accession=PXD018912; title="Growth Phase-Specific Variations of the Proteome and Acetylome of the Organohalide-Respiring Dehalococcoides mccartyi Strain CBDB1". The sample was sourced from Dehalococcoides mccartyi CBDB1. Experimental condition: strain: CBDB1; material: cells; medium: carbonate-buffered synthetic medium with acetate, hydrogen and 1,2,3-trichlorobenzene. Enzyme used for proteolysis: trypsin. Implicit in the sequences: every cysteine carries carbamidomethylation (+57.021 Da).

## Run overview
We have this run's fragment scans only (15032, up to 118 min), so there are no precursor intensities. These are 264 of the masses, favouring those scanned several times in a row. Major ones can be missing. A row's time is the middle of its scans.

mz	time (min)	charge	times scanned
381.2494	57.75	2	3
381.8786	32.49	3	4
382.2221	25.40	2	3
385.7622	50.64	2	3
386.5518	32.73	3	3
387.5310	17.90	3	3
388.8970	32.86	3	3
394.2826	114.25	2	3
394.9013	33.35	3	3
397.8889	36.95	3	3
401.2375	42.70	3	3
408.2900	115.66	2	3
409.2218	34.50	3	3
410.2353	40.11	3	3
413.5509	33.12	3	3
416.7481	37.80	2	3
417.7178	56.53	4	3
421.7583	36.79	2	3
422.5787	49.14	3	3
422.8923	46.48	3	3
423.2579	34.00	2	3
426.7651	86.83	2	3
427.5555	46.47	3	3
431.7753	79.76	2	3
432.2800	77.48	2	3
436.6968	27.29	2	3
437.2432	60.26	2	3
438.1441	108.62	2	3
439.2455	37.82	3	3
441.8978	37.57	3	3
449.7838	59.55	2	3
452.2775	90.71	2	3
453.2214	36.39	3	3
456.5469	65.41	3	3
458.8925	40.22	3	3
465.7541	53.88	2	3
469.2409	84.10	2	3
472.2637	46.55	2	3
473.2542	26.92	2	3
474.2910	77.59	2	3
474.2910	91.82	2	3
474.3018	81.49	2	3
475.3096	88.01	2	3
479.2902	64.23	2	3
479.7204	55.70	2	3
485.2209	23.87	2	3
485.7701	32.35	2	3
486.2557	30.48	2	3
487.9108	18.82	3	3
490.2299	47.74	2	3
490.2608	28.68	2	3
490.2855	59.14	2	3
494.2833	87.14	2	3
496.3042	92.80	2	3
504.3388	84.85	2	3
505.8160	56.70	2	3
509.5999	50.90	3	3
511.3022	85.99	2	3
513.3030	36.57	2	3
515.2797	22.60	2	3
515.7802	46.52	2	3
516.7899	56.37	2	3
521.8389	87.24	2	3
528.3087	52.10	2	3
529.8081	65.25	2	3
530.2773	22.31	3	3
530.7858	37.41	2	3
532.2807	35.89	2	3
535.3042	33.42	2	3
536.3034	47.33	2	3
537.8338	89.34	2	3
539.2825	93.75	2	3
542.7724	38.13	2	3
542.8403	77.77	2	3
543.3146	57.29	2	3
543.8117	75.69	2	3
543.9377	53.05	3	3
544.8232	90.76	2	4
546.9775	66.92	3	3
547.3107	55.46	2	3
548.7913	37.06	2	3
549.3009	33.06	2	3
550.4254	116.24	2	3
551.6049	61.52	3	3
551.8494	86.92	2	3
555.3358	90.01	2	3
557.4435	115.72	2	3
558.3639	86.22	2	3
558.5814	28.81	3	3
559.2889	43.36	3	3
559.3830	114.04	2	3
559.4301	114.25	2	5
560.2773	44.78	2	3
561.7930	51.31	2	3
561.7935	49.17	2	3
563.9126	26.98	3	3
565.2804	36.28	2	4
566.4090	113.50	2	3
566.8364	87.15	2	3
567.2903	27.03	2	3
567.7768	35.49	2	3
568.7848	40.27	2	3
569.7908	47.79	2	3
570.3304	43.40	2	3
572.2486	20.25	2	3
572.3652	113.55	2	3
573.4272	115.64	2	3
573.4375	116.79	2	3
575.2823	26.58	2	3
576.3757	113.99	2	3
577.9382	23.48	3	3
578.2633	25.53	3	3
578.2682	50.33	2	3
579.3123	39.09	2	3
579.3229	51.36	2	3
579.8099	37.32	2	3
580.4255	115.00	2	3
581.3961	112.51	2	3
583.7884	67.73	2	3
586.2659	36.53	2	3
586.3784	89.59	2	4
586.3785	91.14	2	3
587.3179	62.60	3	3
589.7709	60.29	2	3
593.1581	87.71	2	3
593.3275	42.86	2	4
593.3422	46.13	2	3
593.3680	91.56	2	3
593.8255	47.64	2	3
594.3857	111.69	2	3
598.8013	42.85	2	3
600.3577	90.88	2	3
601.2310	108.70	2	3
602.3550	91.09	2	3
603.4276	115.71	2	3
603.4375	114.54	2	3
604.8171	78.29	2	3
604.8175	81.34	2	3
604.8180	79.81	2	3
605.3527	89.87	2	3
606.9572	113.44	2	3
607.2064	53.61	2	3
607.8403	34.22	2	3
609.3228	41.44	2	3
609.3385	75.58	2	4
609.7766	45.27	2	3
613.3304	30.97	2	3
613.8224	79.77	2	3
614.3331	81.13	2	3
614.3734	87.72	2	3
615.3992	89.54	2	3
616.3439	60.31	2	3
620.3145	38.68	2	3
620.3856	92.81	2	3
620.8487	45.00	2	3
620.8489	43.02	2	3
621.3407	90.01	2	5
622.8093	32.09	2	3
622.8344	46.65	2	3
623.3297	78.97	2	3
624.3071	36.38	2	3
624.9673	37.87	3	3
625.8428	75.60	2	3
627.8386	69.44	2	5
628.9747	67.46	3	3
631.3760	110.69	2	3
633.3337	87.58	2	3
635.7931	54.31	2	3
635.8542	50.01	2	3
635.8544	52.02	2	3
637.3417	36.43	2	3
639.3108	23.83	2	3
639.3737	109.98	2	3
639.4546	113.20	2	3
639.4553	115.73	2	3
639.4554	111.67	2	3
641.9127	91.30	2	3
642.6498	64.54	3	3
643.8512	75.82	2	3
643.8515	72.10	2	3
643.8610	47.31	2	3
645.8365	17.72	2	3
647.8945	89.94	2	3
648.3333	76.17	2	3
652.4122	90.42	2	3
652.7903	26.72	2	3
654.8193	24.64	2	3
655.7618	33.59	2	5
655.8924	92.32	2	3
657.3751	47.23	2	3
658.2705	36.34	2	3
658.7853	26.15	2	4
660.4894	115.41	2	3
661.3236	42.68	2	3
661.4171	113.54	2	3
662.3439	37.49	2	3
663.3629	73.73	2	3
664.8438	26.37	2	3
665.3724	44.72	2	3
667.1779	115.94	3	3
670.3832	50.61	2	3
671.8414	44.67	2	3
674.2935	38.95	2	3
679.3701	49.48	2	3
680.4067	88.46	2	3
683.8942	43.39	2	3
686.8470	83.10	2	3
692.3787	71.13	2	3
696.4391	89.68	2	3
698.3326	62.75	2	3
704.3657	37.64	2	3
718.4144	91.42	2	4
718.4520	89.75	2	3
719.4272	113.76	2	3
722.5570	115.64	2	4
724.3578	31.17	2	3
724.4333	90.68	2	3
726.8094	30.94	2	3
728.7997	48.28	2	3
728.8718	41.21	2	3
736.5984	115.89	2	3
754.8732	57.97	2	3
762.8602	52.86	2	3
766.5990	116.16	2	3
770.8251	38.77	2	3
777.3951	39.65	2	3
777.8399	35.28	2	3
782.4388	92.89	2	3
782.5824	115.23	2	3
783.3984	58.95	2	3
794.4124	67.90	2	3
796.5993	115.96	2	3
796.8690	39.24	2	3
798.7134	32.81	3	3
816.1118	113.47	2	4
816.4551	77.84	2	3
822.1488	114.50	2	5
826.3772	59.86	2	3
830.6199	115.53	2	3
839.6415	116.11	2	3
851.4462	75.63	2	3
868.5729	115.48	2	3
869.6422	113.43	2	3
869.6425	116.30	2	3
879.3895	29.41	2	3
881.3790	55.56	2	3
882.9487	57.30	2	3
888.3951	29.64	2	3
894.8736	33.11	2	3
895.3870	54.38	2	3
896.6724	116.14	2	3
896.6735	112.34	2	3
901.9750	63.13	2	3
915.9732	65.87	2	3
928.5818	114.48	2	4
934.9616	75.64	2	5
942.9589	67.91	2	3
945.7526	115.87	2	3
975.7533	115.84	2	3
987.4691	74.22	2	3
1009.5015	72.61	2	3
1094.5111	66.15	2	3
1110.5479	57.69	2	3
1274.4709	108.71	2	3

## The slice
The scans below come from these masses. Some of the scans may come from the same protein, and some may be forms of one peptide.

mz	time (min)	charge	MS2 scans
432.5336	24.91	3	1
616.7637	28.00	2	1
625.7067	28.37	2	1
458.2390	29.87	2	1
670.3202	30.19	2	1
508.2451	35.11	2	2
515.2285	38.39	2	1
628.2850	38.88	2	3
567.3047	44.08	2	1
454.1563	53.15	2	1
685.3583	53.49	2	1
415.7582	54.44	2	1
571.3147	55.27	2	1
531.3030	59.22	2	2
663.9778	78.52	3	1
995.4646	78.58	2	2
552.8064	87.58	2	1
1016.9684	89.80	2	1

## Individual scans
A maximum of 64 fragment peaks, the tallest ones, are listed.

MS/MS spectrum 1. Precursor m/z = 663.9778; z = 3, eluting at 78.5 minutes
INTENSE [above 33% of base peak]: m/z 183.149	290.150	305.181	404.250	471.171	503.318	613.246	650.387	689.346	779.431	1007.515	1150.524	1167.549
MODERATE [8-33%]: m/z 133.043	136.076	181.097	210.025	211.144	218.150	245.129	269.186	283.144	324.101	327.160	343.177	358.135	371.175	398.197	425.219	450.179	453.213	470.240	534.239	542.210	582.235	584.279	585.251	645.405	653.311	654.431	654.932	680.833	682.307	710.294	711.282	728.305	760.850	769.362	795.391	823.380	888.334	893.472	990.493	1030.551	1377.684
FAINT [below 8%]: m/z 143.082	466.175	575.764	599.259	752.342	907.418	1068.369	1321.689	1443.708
Assigned peaks:
m/z 689.35: y12^2
m/z 650.39: y6
m/z 305.18: y3
m/z 503.32: y5
m/z 1167.55: y10
m/z 404.25: y4
m/z 779.43: y7
m/z 613.25: b5
m/z 1007.52: y9
m/z 290.15: b3
m/z 1150.52: y10-NH3
m/z 471.17: int. FYC
m/z 183.15: int. PI-CO
m/z 769.36: y13^2
m/z 453.21: b4
m/z 371.18: int. CPI
m/z 680.83: y12-NH3^2
m/z 823.38: b7
m/z 585.25: a5
m/z 1377.68: y12
m/z 425.22: a4
m/z 760.85: y13-NH3^2
m/z 324.10: int. YC
m/z 893.47: y8
m/z 133.04: Imm-C(cam)
m/z 728.31: int. PICNNE
m/z 990.49: y9-NH3
m/z 136.08: Imm-Y
m/z 710.29: b6
m/z 211.14: int. PI
m/z 218.15: y2
m/z 358.14: int. NNE
m/z 542.21: int. AFYC
m/z 534.24: int. YCPI
m/z 795.39: a7
m/z 584.28: y10^2
m/z 575.76: y10-NH3^2
m/z 599.26: int. PICNN
m/z 143.08: b2
Best candidate: AAFYCPICNNEFVVSAK, confident

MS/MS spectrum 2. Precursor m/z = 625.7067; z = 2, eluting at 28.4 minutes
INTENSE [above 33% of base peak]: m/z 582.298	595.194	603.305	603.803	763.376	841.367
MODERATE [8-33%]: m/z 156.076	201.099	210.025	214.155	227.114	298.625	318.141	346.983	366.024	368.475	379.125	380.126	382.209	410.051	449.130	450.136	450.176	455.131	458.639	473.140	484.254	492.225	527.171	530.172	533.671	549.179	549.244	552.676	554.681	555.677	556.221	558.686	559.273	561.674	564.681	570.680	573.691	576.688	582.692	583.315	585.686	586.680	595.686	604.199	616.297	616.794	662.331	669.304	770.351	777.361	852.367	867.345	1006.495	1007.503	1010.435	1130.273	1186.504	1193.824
Assigned peaks: no assignments
Best candidate: no reliable match

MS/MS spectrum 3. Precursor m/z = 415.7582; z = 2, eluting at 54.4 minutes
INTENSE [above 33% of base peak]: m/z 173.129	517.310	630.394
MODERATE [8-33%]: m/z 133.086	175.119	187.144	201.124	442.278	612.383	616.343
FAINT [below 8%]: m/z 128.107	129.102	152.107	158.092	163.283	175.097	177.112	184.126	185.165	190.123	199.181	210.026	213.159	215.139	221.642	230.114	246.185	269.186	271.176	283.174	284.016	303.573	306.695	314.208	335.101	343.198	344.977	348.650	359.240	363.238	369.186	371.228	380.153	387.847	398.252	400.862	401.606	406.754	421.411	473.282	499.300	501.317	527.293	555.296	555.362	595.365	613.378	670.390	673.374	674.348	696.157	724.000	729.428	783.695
Assigned peaks:
m/z 173.13: a2
m/z 630.39: y6
m/z 517.31: y5
m/z 201.12: b2
m/z 187.14: int. LT-CO
m/z 175.12: y1
m/z 612.38: y6-H2O
m/z 215.14: int. LT
m/z 306.70: y6-H2O^2
m/z 314.21: b3
m/z 359.24: y3
m/z 271.18: y2-NH3
m/z 343.20: int. LTGA
m/z 499.30: y5-H2O
m/z 363.24: y7-H2O^2
m/z 230.11: int. TGA
m/z 406.75: precursor-H2O^2
m/z 398.25: y4-H2O
m/z 158.09: y1-NH3
Best candidate: SLLTGALR, possible

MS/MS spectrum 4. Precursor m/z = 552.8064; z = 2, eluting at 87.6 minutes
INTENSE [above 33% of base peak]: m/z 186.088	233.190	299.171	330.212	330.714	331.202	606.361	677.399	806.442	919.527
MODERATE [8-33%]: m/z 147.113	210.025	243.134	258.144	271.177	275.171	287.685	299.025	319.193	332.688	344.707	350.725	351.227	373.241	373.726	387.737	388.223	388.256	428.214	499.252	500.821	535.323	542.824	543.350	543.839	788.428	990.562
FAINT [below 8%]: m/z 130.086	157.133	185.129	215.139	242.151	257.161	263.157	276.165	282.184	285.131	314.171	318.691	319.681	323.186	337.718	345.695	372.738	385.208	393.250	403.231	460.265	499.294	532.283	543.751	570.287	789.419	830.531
Assigned peaks:
m/z 806.44: y7
m/z 677.40: y6
m/z 186.09: b2
m/z 299.17: b3
m/z 606.36: y5
m/z 919.53: y8
m/z 535.32: y4
m/z 243.13: int. LE
m/z 990.56: y9
m/z 428.21: b4
m/z 788.43: y7-H2O
m/z 499.25: b5
m/z 275.17: y2
m/z 271.18: a3
m/z 388.26: y3
m/z 258.14: y2-NH3
m/z 147.11: y1
m/z 314.17: int. ALE
m/z 185.13: int. AL
m/z 789.42: y7-NH3
m/z 570.29: b6
m/z 157.13: int. AL-CO
m/z 215.14: int. LE-CO
m/z 385.21: int. ALEA
m/z 257.16: y2-H2O
m/z 130.09: y1-NH3
m/z 460.27: y8^2
m/z 242.15: int. LQ
m/z 403.23: int. AAFL
Best candidate: (carb)-AALEAAFLQK, probable

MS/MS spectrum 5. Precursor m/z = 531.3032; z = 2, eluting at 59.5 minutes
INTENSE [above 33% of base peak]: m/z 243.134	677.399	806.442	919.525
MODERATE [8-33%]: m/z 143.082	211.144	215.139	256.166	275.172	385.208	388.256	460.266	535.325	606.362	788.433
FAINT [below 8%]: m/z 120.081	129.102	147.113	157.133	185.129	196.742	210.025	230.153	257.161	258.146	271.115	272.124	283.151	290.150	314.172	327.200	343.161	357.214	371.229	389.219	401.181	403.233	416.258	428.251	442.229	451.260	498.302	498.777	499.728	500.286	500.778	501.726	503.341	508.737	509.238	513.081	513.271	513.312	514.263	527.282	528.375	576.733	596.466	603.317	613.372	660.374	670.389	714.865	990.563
Against scan 4, this peptide measures about 43.01 Da lighter. Recurring here: that scan's y3, y4, y5, y6, y7, y8, y8^2 and y9. Moved by the same mass: that scan's b2 to 143.08, b3 to 256.17, b4 to 385.21, b6 to 527.28.
Assigned peaks:
m/z 677.40: y6
m/z 806.44: y7
m/z 919.53: y8
m/z 243.13: int. LE
m/z 606.36: y5
m/z 535.33: y4
m/z 215.14: int. LE-CO
m/z 256.17: b3
m/z 275.17: y2
m/z 143.08: b2
m/z 388.26: y3
m/z 460.27: y8^2
m/z 385.21: b4
m/z 788.43: y7-H2O
m/z 258.15: y2-NH3
m/z 314.17: int. ALE
m/z 147.11: y1
m/z 157.13: int. AL-CO
m/z 357.21: a4
m/z 451.26: y8-H2O^2
m/z 257.16: y2-H2O
m/z 403.23: int. AAFL
m/z 272.12: int. EAA
m/z 129.10: y1-H2O
m/z 120.08: Imm-F
m/z 527.28: b6
m/z 185.13: int. AL
m/z 990.56: y9
m/z 660.37: y6-NH3
m/z 371.23: y3-NH3
m/z 290.15: int. AAF
m/z 389.22: int. FLQ
Best candidate: AALEAAFLQK, confident

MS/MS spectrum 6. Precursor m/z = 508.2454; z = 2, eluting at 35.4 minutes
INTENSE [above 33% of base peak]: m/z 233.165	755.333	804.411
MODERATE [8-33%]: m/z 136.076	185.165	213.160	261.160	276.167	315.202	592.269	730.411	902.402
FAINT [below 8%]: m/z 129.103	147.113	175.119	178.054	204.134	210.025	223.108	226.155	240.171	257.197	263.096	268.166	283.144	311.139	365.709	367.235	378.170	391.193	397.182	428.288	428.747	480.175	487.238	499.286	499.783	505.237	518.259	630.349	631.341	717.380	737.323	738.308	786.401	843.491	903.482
Assigned peaks:
m/z 755.33: y6
m/z 233.17: a2
m/z 592.27: y5
m/z 276.17: y2
m/z 902.40: y7
m/z 261.16: b2
m/z 136.08: Imm-Y
m/z 505.24: y4
m/z 378.17: y6^2
m/z 283.14: int. FY-CO
m/z 738.31: y6-NH3
m/z 175.12: y1
m/z 737.32: y6-H2O
m/z 311.14: int. FY
m/z 391.19: y3
m/z 480.18: int. YSND
Best candidate: LFYSNDTR, confident

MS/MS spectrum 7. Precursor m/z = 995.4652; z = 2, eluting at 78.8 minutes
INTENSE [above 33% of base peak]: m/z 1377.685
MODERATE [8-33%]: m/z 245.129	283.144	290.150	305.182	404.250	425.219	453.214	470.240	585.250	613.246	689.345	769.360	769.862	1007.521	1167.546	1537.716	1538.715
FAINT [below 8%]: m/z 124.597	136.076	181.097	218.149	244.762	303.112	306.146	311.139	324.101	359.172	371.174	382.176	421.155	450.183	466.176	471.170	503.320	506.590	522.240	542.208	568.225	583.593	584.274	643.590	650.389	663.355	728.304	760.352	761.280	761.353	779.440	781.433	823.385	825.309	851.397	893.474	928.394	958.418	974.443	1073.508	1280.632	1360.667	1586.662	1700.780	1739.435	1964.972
Same neutral mass as scan 1, at another charge and at about the same time. Shared peaks include that scan's y6, y8, y9, y10, y10^2, y12, y12^2 and y13^2.
Assigned peaks:
m/z 1377.69: y12
m/z 290.15: b3
m/z 305.18: y3
m/z 769.86: y13^2 isotope
m/z 1167.55: y10
m/z 689.35: y12^2
m/z 1538.72: y13 isotope
m/z 769.36: y13^2
m/z 1537.72: y13
m/z 404.25: y4
m/z 453.21: b4
m/z 613.25: b5
m/z 585.25: a5
m/z 425.22: a4
m/z 1007.52: y9
m/z 283.14: int. FY-CO
m/z 324.10: int. YC
m/z 650.39: y6
m/z 136.08: Imm-Y
m/z 471.17: int. FYC
m/z 503.32: y5
m/z 1280.63: y11
m/z 371.17: int. CPI
m/z 568.23: int. FYCP
m/z 1360.67: y12-NH3
m/z 311.14: int. FY
m/z 893.47: y8
m/z 542.21: int. AFYC
m/z 218.15: y2
m/z 382.18: int. AFY
m/z 421.16: int. YCP
m/z 584.27: y10^2
m/z 728.30: int. PICNNE
m/z 823.39: b7
m/z 1700.78: y14
m/z 760.35: y13-H2O^2
Best candidate: AAFYCPICNNEFVVSAK, confident

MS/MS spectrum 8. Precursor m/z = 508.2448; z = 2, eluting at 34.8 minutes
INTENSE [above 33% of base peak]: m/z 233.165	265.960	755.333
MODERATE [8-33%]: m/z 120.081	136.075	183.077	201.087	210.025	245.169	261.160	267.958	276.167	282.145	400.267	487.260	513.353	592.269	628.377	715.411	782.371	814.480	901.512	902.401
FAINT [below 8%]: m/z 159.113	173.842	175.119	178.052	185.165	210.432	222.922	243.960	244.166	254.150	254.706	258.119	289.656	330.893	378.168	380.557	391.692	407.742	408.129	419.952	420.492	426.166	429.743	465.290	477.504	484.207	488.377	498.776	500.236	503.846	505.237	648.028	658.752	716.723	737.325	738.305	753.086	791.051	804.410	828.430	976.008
Same precursor as scan 6. Recurring here: that scan's b2, y1, y2, y4, y5, y6, y6^2 and y7.
Assigned peaks:
m/z 755.33: y6
m/z 233.17: a2
m/z 592.27: y5
m/z 902.40: y7
m/z 120.08: Imm-F
m/z 261.16: b2
m/z 276.17: y2
m/z 136.08: Imm-Y
m/z 175.12: y1
m/z 505.24: y4
m/z 378.17: y6^2
m/z 737.33: y6-H2O
m/z 738.31: y6-NH3
Best candidate: LFYSNDTR, confident

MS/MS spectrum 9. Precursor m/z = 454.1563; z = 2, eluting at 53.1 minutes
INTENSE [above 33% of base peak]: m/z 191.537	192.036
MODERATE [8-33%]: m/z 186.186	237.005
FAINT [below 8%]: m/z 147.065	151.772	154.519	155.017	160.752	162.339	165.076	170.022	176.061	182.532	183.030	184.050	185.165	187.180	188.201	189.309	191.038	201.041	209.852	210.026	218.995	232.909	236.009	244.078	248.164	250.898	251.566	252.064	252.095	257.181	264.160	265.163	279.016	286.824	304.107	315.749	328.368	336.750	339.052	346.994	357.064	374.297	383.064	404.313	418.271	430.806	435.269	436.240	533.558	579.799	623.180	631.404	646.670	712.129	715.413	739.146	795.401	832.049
Assigned peaks: no assignments
Best candidate: unidentified

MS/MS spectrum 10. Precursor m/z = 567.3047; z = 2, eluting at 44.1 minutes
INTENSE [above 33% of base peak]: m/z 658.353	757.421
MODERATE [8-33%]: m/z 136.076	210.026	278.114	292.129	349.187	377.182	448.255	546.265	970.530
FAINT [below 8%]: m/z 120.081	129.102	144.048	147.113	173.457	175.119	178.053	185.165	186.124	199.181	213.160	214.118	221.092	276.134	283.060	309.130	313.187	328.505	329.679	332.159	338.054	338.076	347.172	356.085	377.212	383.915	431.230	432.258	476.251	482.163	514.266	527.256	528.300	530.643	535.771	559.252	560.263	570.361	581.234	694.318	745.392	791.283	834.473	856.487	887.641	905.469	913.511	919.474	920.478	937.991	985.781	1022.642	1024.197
Assigned peaks:
m/z 658.35: y6
m/z 757.42: y7
m/z 349.19: a4
m/z 377.18: b4
m/z 278.11: b3
m/z 448.26: y9-H2O^2
m/z 136.08: Imm-Y
m/z 970.53: y10
m/z 476.25: b5
m/z 313.19: int. GGVV
m/z 913.51: y9
m/z 221.09: b2
m/z 329.68: y6^2
m/z 856.49: y8
m/z 214.12: int. GGV
m/z 432.26: y4
m/z 175.12: y1
Best candidate: YGGVVPEVASR, probable

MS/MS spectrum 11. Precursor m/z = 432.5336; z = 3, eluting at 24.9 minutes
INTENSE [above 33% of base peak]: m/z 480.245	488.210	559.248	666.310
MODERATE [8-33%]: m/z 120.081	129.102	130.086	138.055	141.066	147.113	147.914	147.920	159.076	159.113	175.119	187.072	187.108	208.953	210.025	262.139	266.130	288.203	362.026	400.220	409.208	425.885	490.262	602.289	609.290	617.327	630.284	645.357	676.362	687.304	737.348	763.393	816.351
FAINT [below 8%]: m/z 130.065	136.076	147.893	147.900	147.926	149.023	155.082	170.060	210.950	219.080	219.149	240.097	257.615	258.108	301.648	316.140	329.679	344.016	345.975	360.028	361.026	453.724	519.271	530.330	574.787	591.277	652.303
Assigned peaks:
m/z 559.25: b5
m/z 666.31: y6
m/z 488.21: b4
m/z 480.25: y4
m/z 630.28: b6
m/z 409.21: y3
m/z 147.11: y1
m/z 262.14: y2
m/z 687.30: b7
m/z 129.10: y1-H2O
m/z 187.07: int. DA
m/z 609.29: y5
m/z 737.35: y7
m/z 159.08: int. DA-CO
m/z 120.08: Imm-F
m/z 602.29: a6
m/z 816.35: b8
m/z 130.09: y1-NH3
m/z 258.11: int. DAA
m/z 591.28: y5-H2O
Best candidate: TRDDAAGEAFDK, confident

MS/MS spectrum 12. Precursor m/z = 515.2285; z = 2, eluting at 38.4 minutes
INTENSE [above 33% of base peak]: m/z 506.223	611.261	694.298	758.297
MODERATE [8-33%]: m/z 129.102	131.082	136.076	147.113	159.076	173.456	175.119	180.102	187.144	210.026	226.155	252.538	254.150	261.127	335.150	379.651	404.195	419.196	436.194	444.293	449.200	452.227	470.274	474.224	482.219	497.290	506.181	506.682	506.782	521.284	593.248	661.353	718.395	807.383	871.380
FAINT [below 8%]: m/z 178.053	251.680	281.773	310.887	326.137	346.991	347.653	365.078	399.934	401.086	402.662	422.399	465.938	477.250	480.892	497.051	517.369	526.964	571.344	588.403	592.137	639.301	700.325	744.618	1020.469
Assigned peaks:
m/z 758.30: y5
m/z 611.26: y4
m/z 506.22: precursor-H2O^2
m/z 694.30: y5-CH4SO
m/z 254.15: b3-H2O
m/z 482.22: y3
m/z 871.38: y6
m/z 436.19: y6^2
m/z 807.38: y6-CH4SO
m/z 175.12: y1
m/z 379.65: y5^2
m/z 335.15: y2
m/z 404.20: y6-CH4SO^2
m/z 159.08: b2
m/z 593.25: y4-H2O
m/z 261.13: int. LM(ox)
m/z 131.08: a2
m/z 419.20: b4
m/z 347.65: y5-CH4SO^2
Best candidate: GTLM(ox)EFCR, confident

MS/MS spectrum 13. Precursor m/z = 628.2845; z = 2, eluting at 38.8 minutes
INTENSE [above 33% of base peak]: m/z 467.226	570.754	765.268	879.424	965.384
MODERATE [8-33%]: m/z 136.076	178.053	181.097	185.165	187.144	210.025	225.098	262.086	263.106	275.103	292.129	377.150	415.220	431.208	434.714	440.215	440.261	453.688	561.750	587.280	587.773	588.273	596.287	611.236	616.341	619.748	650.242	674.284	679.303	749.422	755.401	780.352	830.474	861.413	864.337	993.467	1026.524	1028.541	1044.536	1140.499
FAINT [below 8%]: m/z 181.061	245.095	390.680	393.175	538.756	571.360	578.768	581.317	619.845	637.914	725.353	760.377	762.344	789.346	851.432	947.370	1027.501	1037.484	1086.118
Assigned peaks:
m/z 570.75: b10^2
m/z 467.23: b4
m/z 879.42: b8
m/z 993.47: b9
m/z 1140.50: b10
m/z 780.35: b7
m/z 596.29: precursor-CH4SO^2
m/z 263.11: y2
m/z 561.75: b10-H2O^2
m/z 861.41: b8-H2O
m/z 679.30: b6
m/z 377.15: y3
m/z 431.21: b8-H2O^2
m/z 440.22: b8^2
m/z 674.28: y6-H2O
m/z 225.10: b2
m/z 762.34: b7-H2O
m/z 245.10: y2-H2O
m/z 789.35: y7
m/z 851.43: a8
m/z 390.68: b7^2
Best candidate: HSELPDTVNM(ox)P, confident

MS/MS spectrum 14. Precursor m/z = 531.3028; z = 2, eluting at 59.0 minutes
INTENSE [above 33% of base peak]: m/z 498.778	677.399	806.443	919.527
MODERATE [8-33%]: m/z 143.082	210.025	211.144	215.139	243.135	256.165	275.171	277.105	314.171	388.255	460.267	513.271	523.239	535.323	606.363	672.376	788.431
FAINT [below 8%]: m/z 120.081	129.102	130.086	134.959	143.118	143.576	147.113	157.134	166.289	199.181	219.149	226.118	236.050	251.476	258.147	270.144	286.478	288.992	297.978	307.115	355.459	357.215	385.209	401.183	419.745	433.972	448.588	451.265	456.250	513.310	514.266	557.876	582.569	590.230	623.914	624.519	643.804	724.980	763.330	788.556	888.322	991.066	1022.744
Same precursor as scan 5. Recurring here: that scan's y2, y3, y4, y5, y6, y7, y8 and y8^2.
Assigned peaks:
m/z 677.40: y6
m/z 806.44: y7
m/z 919.53: y8
m/z 606.36: y5
m/z 243.14: int. LE
m/z 256.17: b3
m/z 215.14: int. LE-CO
m/z 535.32: y4
m/z 143.08: b2
m/z 788.43: y7-H2O
m/z 460.27: y8^2
m/z 388.26: y3
m/z 314.17: int. ALE
m/z 275.17: y2
m/z 385.21: b4
m/z 120.08: Imm-F
m/z 258.15: y2-NH3
m/z 130.09: y1-NH3
m/z 129.10: y1-H2O
m/z 357.22: a4
m/z 147.11: y1
m/z 451.27: y8-H2O^2
m/z 456.25: b5
Best candidate: AALEAAFLQK, confident

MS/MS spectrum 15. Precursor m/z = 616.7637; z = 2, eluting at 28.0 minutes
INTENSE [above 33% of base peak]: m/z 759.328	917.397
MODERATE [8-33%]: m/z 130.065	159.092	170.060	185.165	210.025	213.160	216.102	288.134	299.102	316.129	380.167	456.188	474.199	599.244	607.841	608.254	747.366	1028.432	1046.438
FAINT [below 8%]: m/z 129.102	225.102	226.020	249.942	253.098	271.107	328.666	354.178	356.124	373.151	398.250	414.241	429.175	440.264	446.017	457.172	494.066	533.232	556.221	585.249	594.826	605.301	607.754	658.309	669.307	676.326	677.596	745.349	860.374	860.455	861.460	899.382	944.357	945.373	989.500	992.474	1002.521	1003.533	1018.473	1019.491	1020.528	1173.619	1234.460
Assigned peaks: no assignments
Best candidate: unknown

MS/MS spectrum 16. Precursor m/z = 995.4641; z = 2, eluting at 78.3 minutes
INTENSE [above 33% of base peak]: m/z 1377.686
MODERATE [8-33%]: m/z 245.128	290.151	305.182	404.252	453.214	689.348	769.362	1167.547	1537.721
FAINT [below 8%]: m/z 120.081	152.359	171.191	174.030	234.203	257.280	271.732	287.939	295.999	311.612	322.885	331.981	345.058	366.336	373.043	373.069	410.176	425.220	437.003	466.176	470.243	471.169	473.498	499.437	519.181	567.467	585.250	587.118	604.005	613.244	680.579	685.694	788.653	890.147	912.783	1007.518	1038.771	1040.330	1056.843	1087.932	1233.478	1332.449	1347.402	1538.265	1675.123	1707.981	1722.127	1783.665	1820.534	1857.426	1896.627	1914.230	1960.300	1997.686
The same neutral mass as scan 1, at another charge and at about the same time. Recurring here: scan 1's b5, y3, y4, y9, y10, y12, y12^2 and y13^2.
Assigned peaks:
m/z 1377.69: y12
m/z 689.35: y12^2
m/z 290.15: b3
m/z 1167.55: y10
m/z 769.36: y13^2
m/z 1537.72: y13
m/z 404.25: y4
m/z 305.18: y3
m/z 453.21: b4
m/z 1007.52: y9
m/z 120.08: Imm-F
m/z 425.22: a4
m/z 585.25: a5
m/z 471.17: int. FYC
m/z 613.24: b5
Best candidate: AAFYCPICNNEFVVSAK, probable

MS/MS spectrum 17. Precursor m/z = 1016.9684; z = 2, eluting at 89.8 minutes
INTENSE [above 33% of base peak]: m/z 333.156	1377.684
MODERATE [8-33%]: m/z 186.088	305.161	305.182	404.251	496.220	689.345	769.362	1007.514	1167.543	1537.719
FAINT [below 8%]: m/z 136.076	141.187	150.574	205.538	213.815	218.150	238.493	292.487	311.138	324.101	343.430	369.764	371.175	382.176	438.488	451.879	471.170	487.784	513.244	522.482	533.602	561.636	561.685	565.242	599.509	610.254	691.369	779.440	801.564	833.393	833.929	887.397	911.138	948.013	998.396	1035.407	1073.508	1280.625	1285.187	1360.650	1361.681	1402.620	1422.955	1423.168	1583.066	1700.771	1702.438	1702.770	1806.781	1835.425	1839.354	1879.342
Against scan 7, the neutral mass is about 43.01 Da heavier. The peaks in common include that scan's y9, y10, y11, y12, y12^2, y13, y13^2 and y14. Shifted by that mass: that scan's b3 to 333.16, b4 to 496.22.
Assigned peaks:
m/z 1377.68: y12
m/z 333.16: b3
m/z 1537.72: y13
m/z 496.22: b4
m/z 769.36: y13^2
m/z 305.18: y3
m/z 1167.54: y10
m/z 689.35: y12^2
m/z 186.09: b2
m/z 305.16: a3
m/z 404.25: y4
m/z 1007.51: y9
m/z 371.18: int. CPI
m/z 324.10: int. YC
m/z 1700.77: y14
m/z 1280.63: y11
m/z 471.17: int. FYC
m/z 1360.65: y12-NH3
m/z 382.18: int. AFY
m/z 136.08: Imm-Y
m/z 218.15: y2
m/z 311.14: int. FY
Best candidate: (carb)-AAFYCPICNNEFVVSAK, probable

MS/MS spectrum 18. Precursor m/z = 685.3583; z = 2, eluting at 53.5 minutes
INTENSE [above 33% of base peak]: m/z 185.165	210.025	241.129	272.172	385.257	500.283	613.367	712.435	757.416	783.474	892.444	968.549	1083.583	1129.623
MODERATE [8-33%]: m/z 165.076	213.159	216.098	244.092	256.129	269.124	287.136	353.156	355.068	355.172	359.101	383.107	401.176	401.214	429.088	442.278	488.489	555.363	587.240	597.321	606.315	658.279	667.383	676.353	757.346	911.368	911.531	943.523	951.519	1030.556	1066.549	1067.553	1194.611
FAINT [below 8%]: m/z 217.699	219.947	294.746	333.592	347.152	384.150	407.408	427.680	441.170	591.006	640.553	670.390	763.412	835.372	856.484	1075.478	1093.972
Assigned peaks:
m/z 783.47: y7
m/z 613.37: y5
m/z 1083.58: y10
m/z 968.55: y9
m/z 712.44: y6
m/z 272.17: y2
m/z 500.28: y4
m/z 385.26: y3
m/z 185.17: int. VL-CO
m/z 911.53: y8
m/z 676.35: precursor-H2O^2
m/z 213.16: int. VL
m/z 244.09: int. QD
m/z 597.32: y11-H2O^2
m/z 587.24: b6
m/z 216.10: int. SQ
m/z 269.12: b3-H2O
m/z 606.32: y11^2
m/z 1194.61: y11-NH3
m/z 658.28: b7
m/z 287.14: b3
m/z 757.35: b8
m/z 1067.55: y10-NH3 isotope
m/z 951.52: y9-NH3
m/z 1066.55: y10-NH3
m/z 384.15: b4-H2O
m/z 441.17: b5-H2O
Best candidate: ASQDGQAVLDLPR, confident

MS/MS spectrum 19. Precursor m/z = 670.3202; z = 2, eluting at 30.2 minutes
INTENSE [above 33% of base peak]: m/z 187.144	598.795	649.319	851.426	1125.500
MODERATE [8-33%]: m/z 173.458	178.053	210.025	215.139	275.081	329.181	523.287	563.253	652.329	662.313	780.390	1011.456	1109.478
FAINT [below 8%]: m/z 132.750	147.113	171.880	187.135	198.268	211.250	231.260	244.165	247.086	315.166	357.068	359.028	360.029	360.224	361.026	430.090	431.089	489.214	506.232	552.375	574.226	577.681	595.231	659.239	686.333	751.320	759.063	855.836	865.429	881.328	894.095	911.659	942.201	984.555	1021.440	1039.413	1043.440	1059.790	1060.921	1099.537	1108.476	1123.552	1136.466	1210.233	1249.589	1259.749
Assigned peaks:
m/z 187.14: a2
m/z 1125.50: y9
m/z 851.43: y7
m/z 215.14: b2
m/z 780.39: y6
m/z 1011.46: y8
m/z 652.33: y5
m/z 523.29: y4
m/z 275.08: int. NC
m/z 563.25: y9^2
m/z 1109.48: y9-NH3 isotope
m/z 329.18: b3
m/z 1108.48: y9-NH3
m/z 360.22: y3
m/z 247.09: int. NC-CO
m/z 489.21: b4
m/z 147.11: y1
m/z 506.23: y8^2
Best candidate: TINCAQEYNVK, confident

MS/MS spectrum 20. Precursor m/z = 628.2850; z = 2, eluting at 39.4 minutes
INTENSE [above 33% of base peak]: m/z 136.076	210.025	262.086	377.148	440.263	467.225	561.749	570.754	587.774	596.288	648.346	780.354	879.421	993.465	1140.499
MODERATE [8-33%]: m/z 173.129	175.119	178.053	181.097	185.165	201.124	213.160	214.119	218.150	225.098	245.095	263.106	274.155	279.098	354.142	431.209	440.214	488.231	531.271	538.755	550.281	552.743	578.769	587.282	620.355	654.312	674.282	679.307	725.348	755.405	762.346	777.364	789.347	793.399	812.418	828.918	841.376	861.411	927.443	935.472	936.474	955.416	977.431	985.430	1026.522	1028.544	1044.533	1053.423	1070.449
The same precursor as scan 13. Recurring here: that scan's b8, b8^2, b9, b10, b10^2, y2, y3 and y7.
Assigned peaks:
m/z 570.75: b10^2
m/z 467.23: b4
m/z 879.42: b8
m/z 993.47: b9
m/z 262.09: int. NM(ox)
m/z 1140.50: b10
m/z 596.29: precursor-CH4SO^2
m/z 561.75: b10-H2O^2
m/z 780.35: b7
m/z 377.15: y3
m/z 861.41: b8-H2O
m/z 263.11: y2
m/z 725.35: y7-CH4SO
m/z 431.21: b8-H2O^2
m/z 354.14: b3
m/z 762.35: b7-H2O
m/z 225.10: b2
m/z 679.31: b6
m/z 488.23: b9-H2O^2
m/z 674.28: y6-H2O
m/z 245.10: y2-H2O
m/z 440.21: b8^2
m/z 201.12: int. TV
m/z 789.35: y7
m/z 173.13: int. TV-CO
m/z 214.12: int. VN
Best candidate: HSELPDTVNM(ox)P, confident

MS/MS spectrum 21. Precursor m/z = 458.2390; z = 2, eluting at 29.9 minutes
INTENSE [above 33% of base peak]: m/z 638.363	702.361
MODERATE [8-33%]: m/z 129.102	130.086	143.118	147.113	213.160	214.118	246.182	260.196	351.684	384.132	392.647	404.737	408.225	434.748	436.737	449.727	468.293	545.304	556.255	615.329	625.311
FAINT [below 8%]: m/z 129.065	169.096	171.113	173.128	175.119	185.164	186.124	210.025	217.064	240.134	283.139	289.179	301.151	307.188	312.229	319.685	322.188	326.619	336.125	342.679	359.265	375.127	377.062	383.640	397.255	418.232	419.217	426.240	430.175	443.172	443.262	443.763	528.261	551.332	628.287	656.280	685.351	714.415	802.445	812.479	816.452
Assigned peaks:
m/z 702.36: y6
m/z 638.36: y6-CH4SO
m/z 351.68: y6^2
m/z 147.11: y1
m/z 615.33: y5
m/z 468.29: y4
m/z 260.20: y2
m/z 449.73: precursor-NH3^2
m/z 129.10: y1-H2O
m/z 408.23: y7^2
m/z 130.09: y1-NH3
m/z 214.12: b2
m/z 397.26: y3
m/z 426.24: precursor-CH4SO^2
m/z 551.33: y5-CH4SO
m/z 301.15: b3
m/z 283.14: b3-H2O
m/z 656.28: b6
m/z 443.17: int. SM(ox)AH
m/z 319.69: y6-CH4SO^2
m/z 628.29: a6
m/z 186.12: a2
m/z 430.18: b4-H2O
m/z 342.68: y6-H2O^2
m/z 322.19: int. AHL
Best candidate: (carb)-GISM(ox)AHLK, probable

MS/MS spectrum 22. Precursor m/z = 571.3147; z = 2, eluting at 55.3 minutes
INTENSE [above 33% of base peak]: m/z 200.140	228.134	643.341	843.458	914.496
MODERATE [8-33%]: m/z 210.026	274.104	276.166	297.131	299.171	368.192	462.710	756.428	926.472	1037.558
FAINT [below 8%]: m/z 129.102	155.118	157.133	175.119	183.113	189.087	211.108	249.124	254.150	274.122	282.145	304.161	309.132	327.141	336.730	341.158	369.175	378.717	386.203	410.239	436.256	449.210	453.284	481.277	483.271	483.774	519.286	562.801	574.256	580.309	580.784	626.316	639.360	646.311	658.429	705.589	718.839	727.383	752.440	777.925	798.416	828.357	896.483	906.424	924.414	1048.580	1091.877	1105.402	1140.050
Assigned peaks:
m/z 914.50: y8
m/z 643.34: y5
m/z 200.14: a2
m/z 843.46: y7
m/z 228.13: b2
m/z 299.17: b3
m/z 756.43: y6
m/z 368.19: b4-H2O
m/z 304.16: y2
m/z 282.15: b3-NH3
m/z 481.28: b5-H2O
m/z 386.20: b4
m/z 175.12: y1
m/z 896.48: y8-H2O
m/z 369.18: b4-NH3
m/z 562.80: precursor-NH3^2
m/z 211.11: b2-NH3
m/z 626.32: y5-NH3
m/z 378.72: y6^2
Best candidate: NLASLPIEER, confident
Probable second peptide in the scan: SEGAAFYELR (2+), giving b3 274.10, y4 580.31, y5 727.38, y6 798.42, y8 926.47

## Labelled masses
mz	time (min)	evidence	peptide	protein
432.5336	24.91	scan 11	TRDDAAGEAFDK	tsaD
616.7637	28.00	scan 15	unassigned	-
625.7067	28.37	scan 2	unassigned	-
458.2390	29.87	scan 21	(carb)-GISM(ox)AHLK	pheS
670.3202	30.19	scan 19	TINCAQEYNVK	tsaD
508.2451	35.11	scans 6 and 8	LFYSNDTR	pheS
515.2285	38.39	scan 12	GTLM(ox)EFCR	pheS
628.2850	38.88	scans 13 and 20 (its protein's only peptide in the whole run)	HSELPDTVNM(ox)P	cbdbA271 (rests on one peptide)
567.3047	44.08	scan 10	YGGVVPEVASR	tsaD
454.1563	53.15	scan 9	unassigned	-
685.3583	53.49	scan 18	ASQDGQAVLDLPR	tsaD
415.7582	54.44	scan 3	SLLTGALR (uncertain)	pheS, if the peptide is right
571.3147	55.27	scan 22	NLASLPIEER	pheS
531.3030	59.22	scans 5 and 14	AALEAAFLQK	pheS
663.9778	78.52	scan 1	AAFYCPICNNEFVVSAK	cbdbA982
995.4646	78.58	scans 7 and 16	AAFYCPICNNEFVVSAK	cbdbA982
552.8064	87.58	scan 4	(carb)-AALEAAFLQK	pheS
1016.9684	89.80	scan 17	(carb)-AAFYCPICNNEFVVSAK	cbdbA982

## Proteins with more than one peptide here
- Scans 4, 5, 6, 8, 12, 14, 21 and 22: 5 peptides of Phenylalanine--tRNA ligase alpha subunit (pheS, Q3ZZD3). These scans cover residues 47-56, 68-77, 226-241 and 334-341 of its 346 residues. Scan 3 may belong here too.
- Scans 10, 11, 18 and 19: 4 peptides of tRNA N6-adenosine threonylcarbamoyltransferase (tsaD, Q3ZYX0). These scans cover residues 39-49, 157-168, 186-198 and 247-257 of its 326 residues.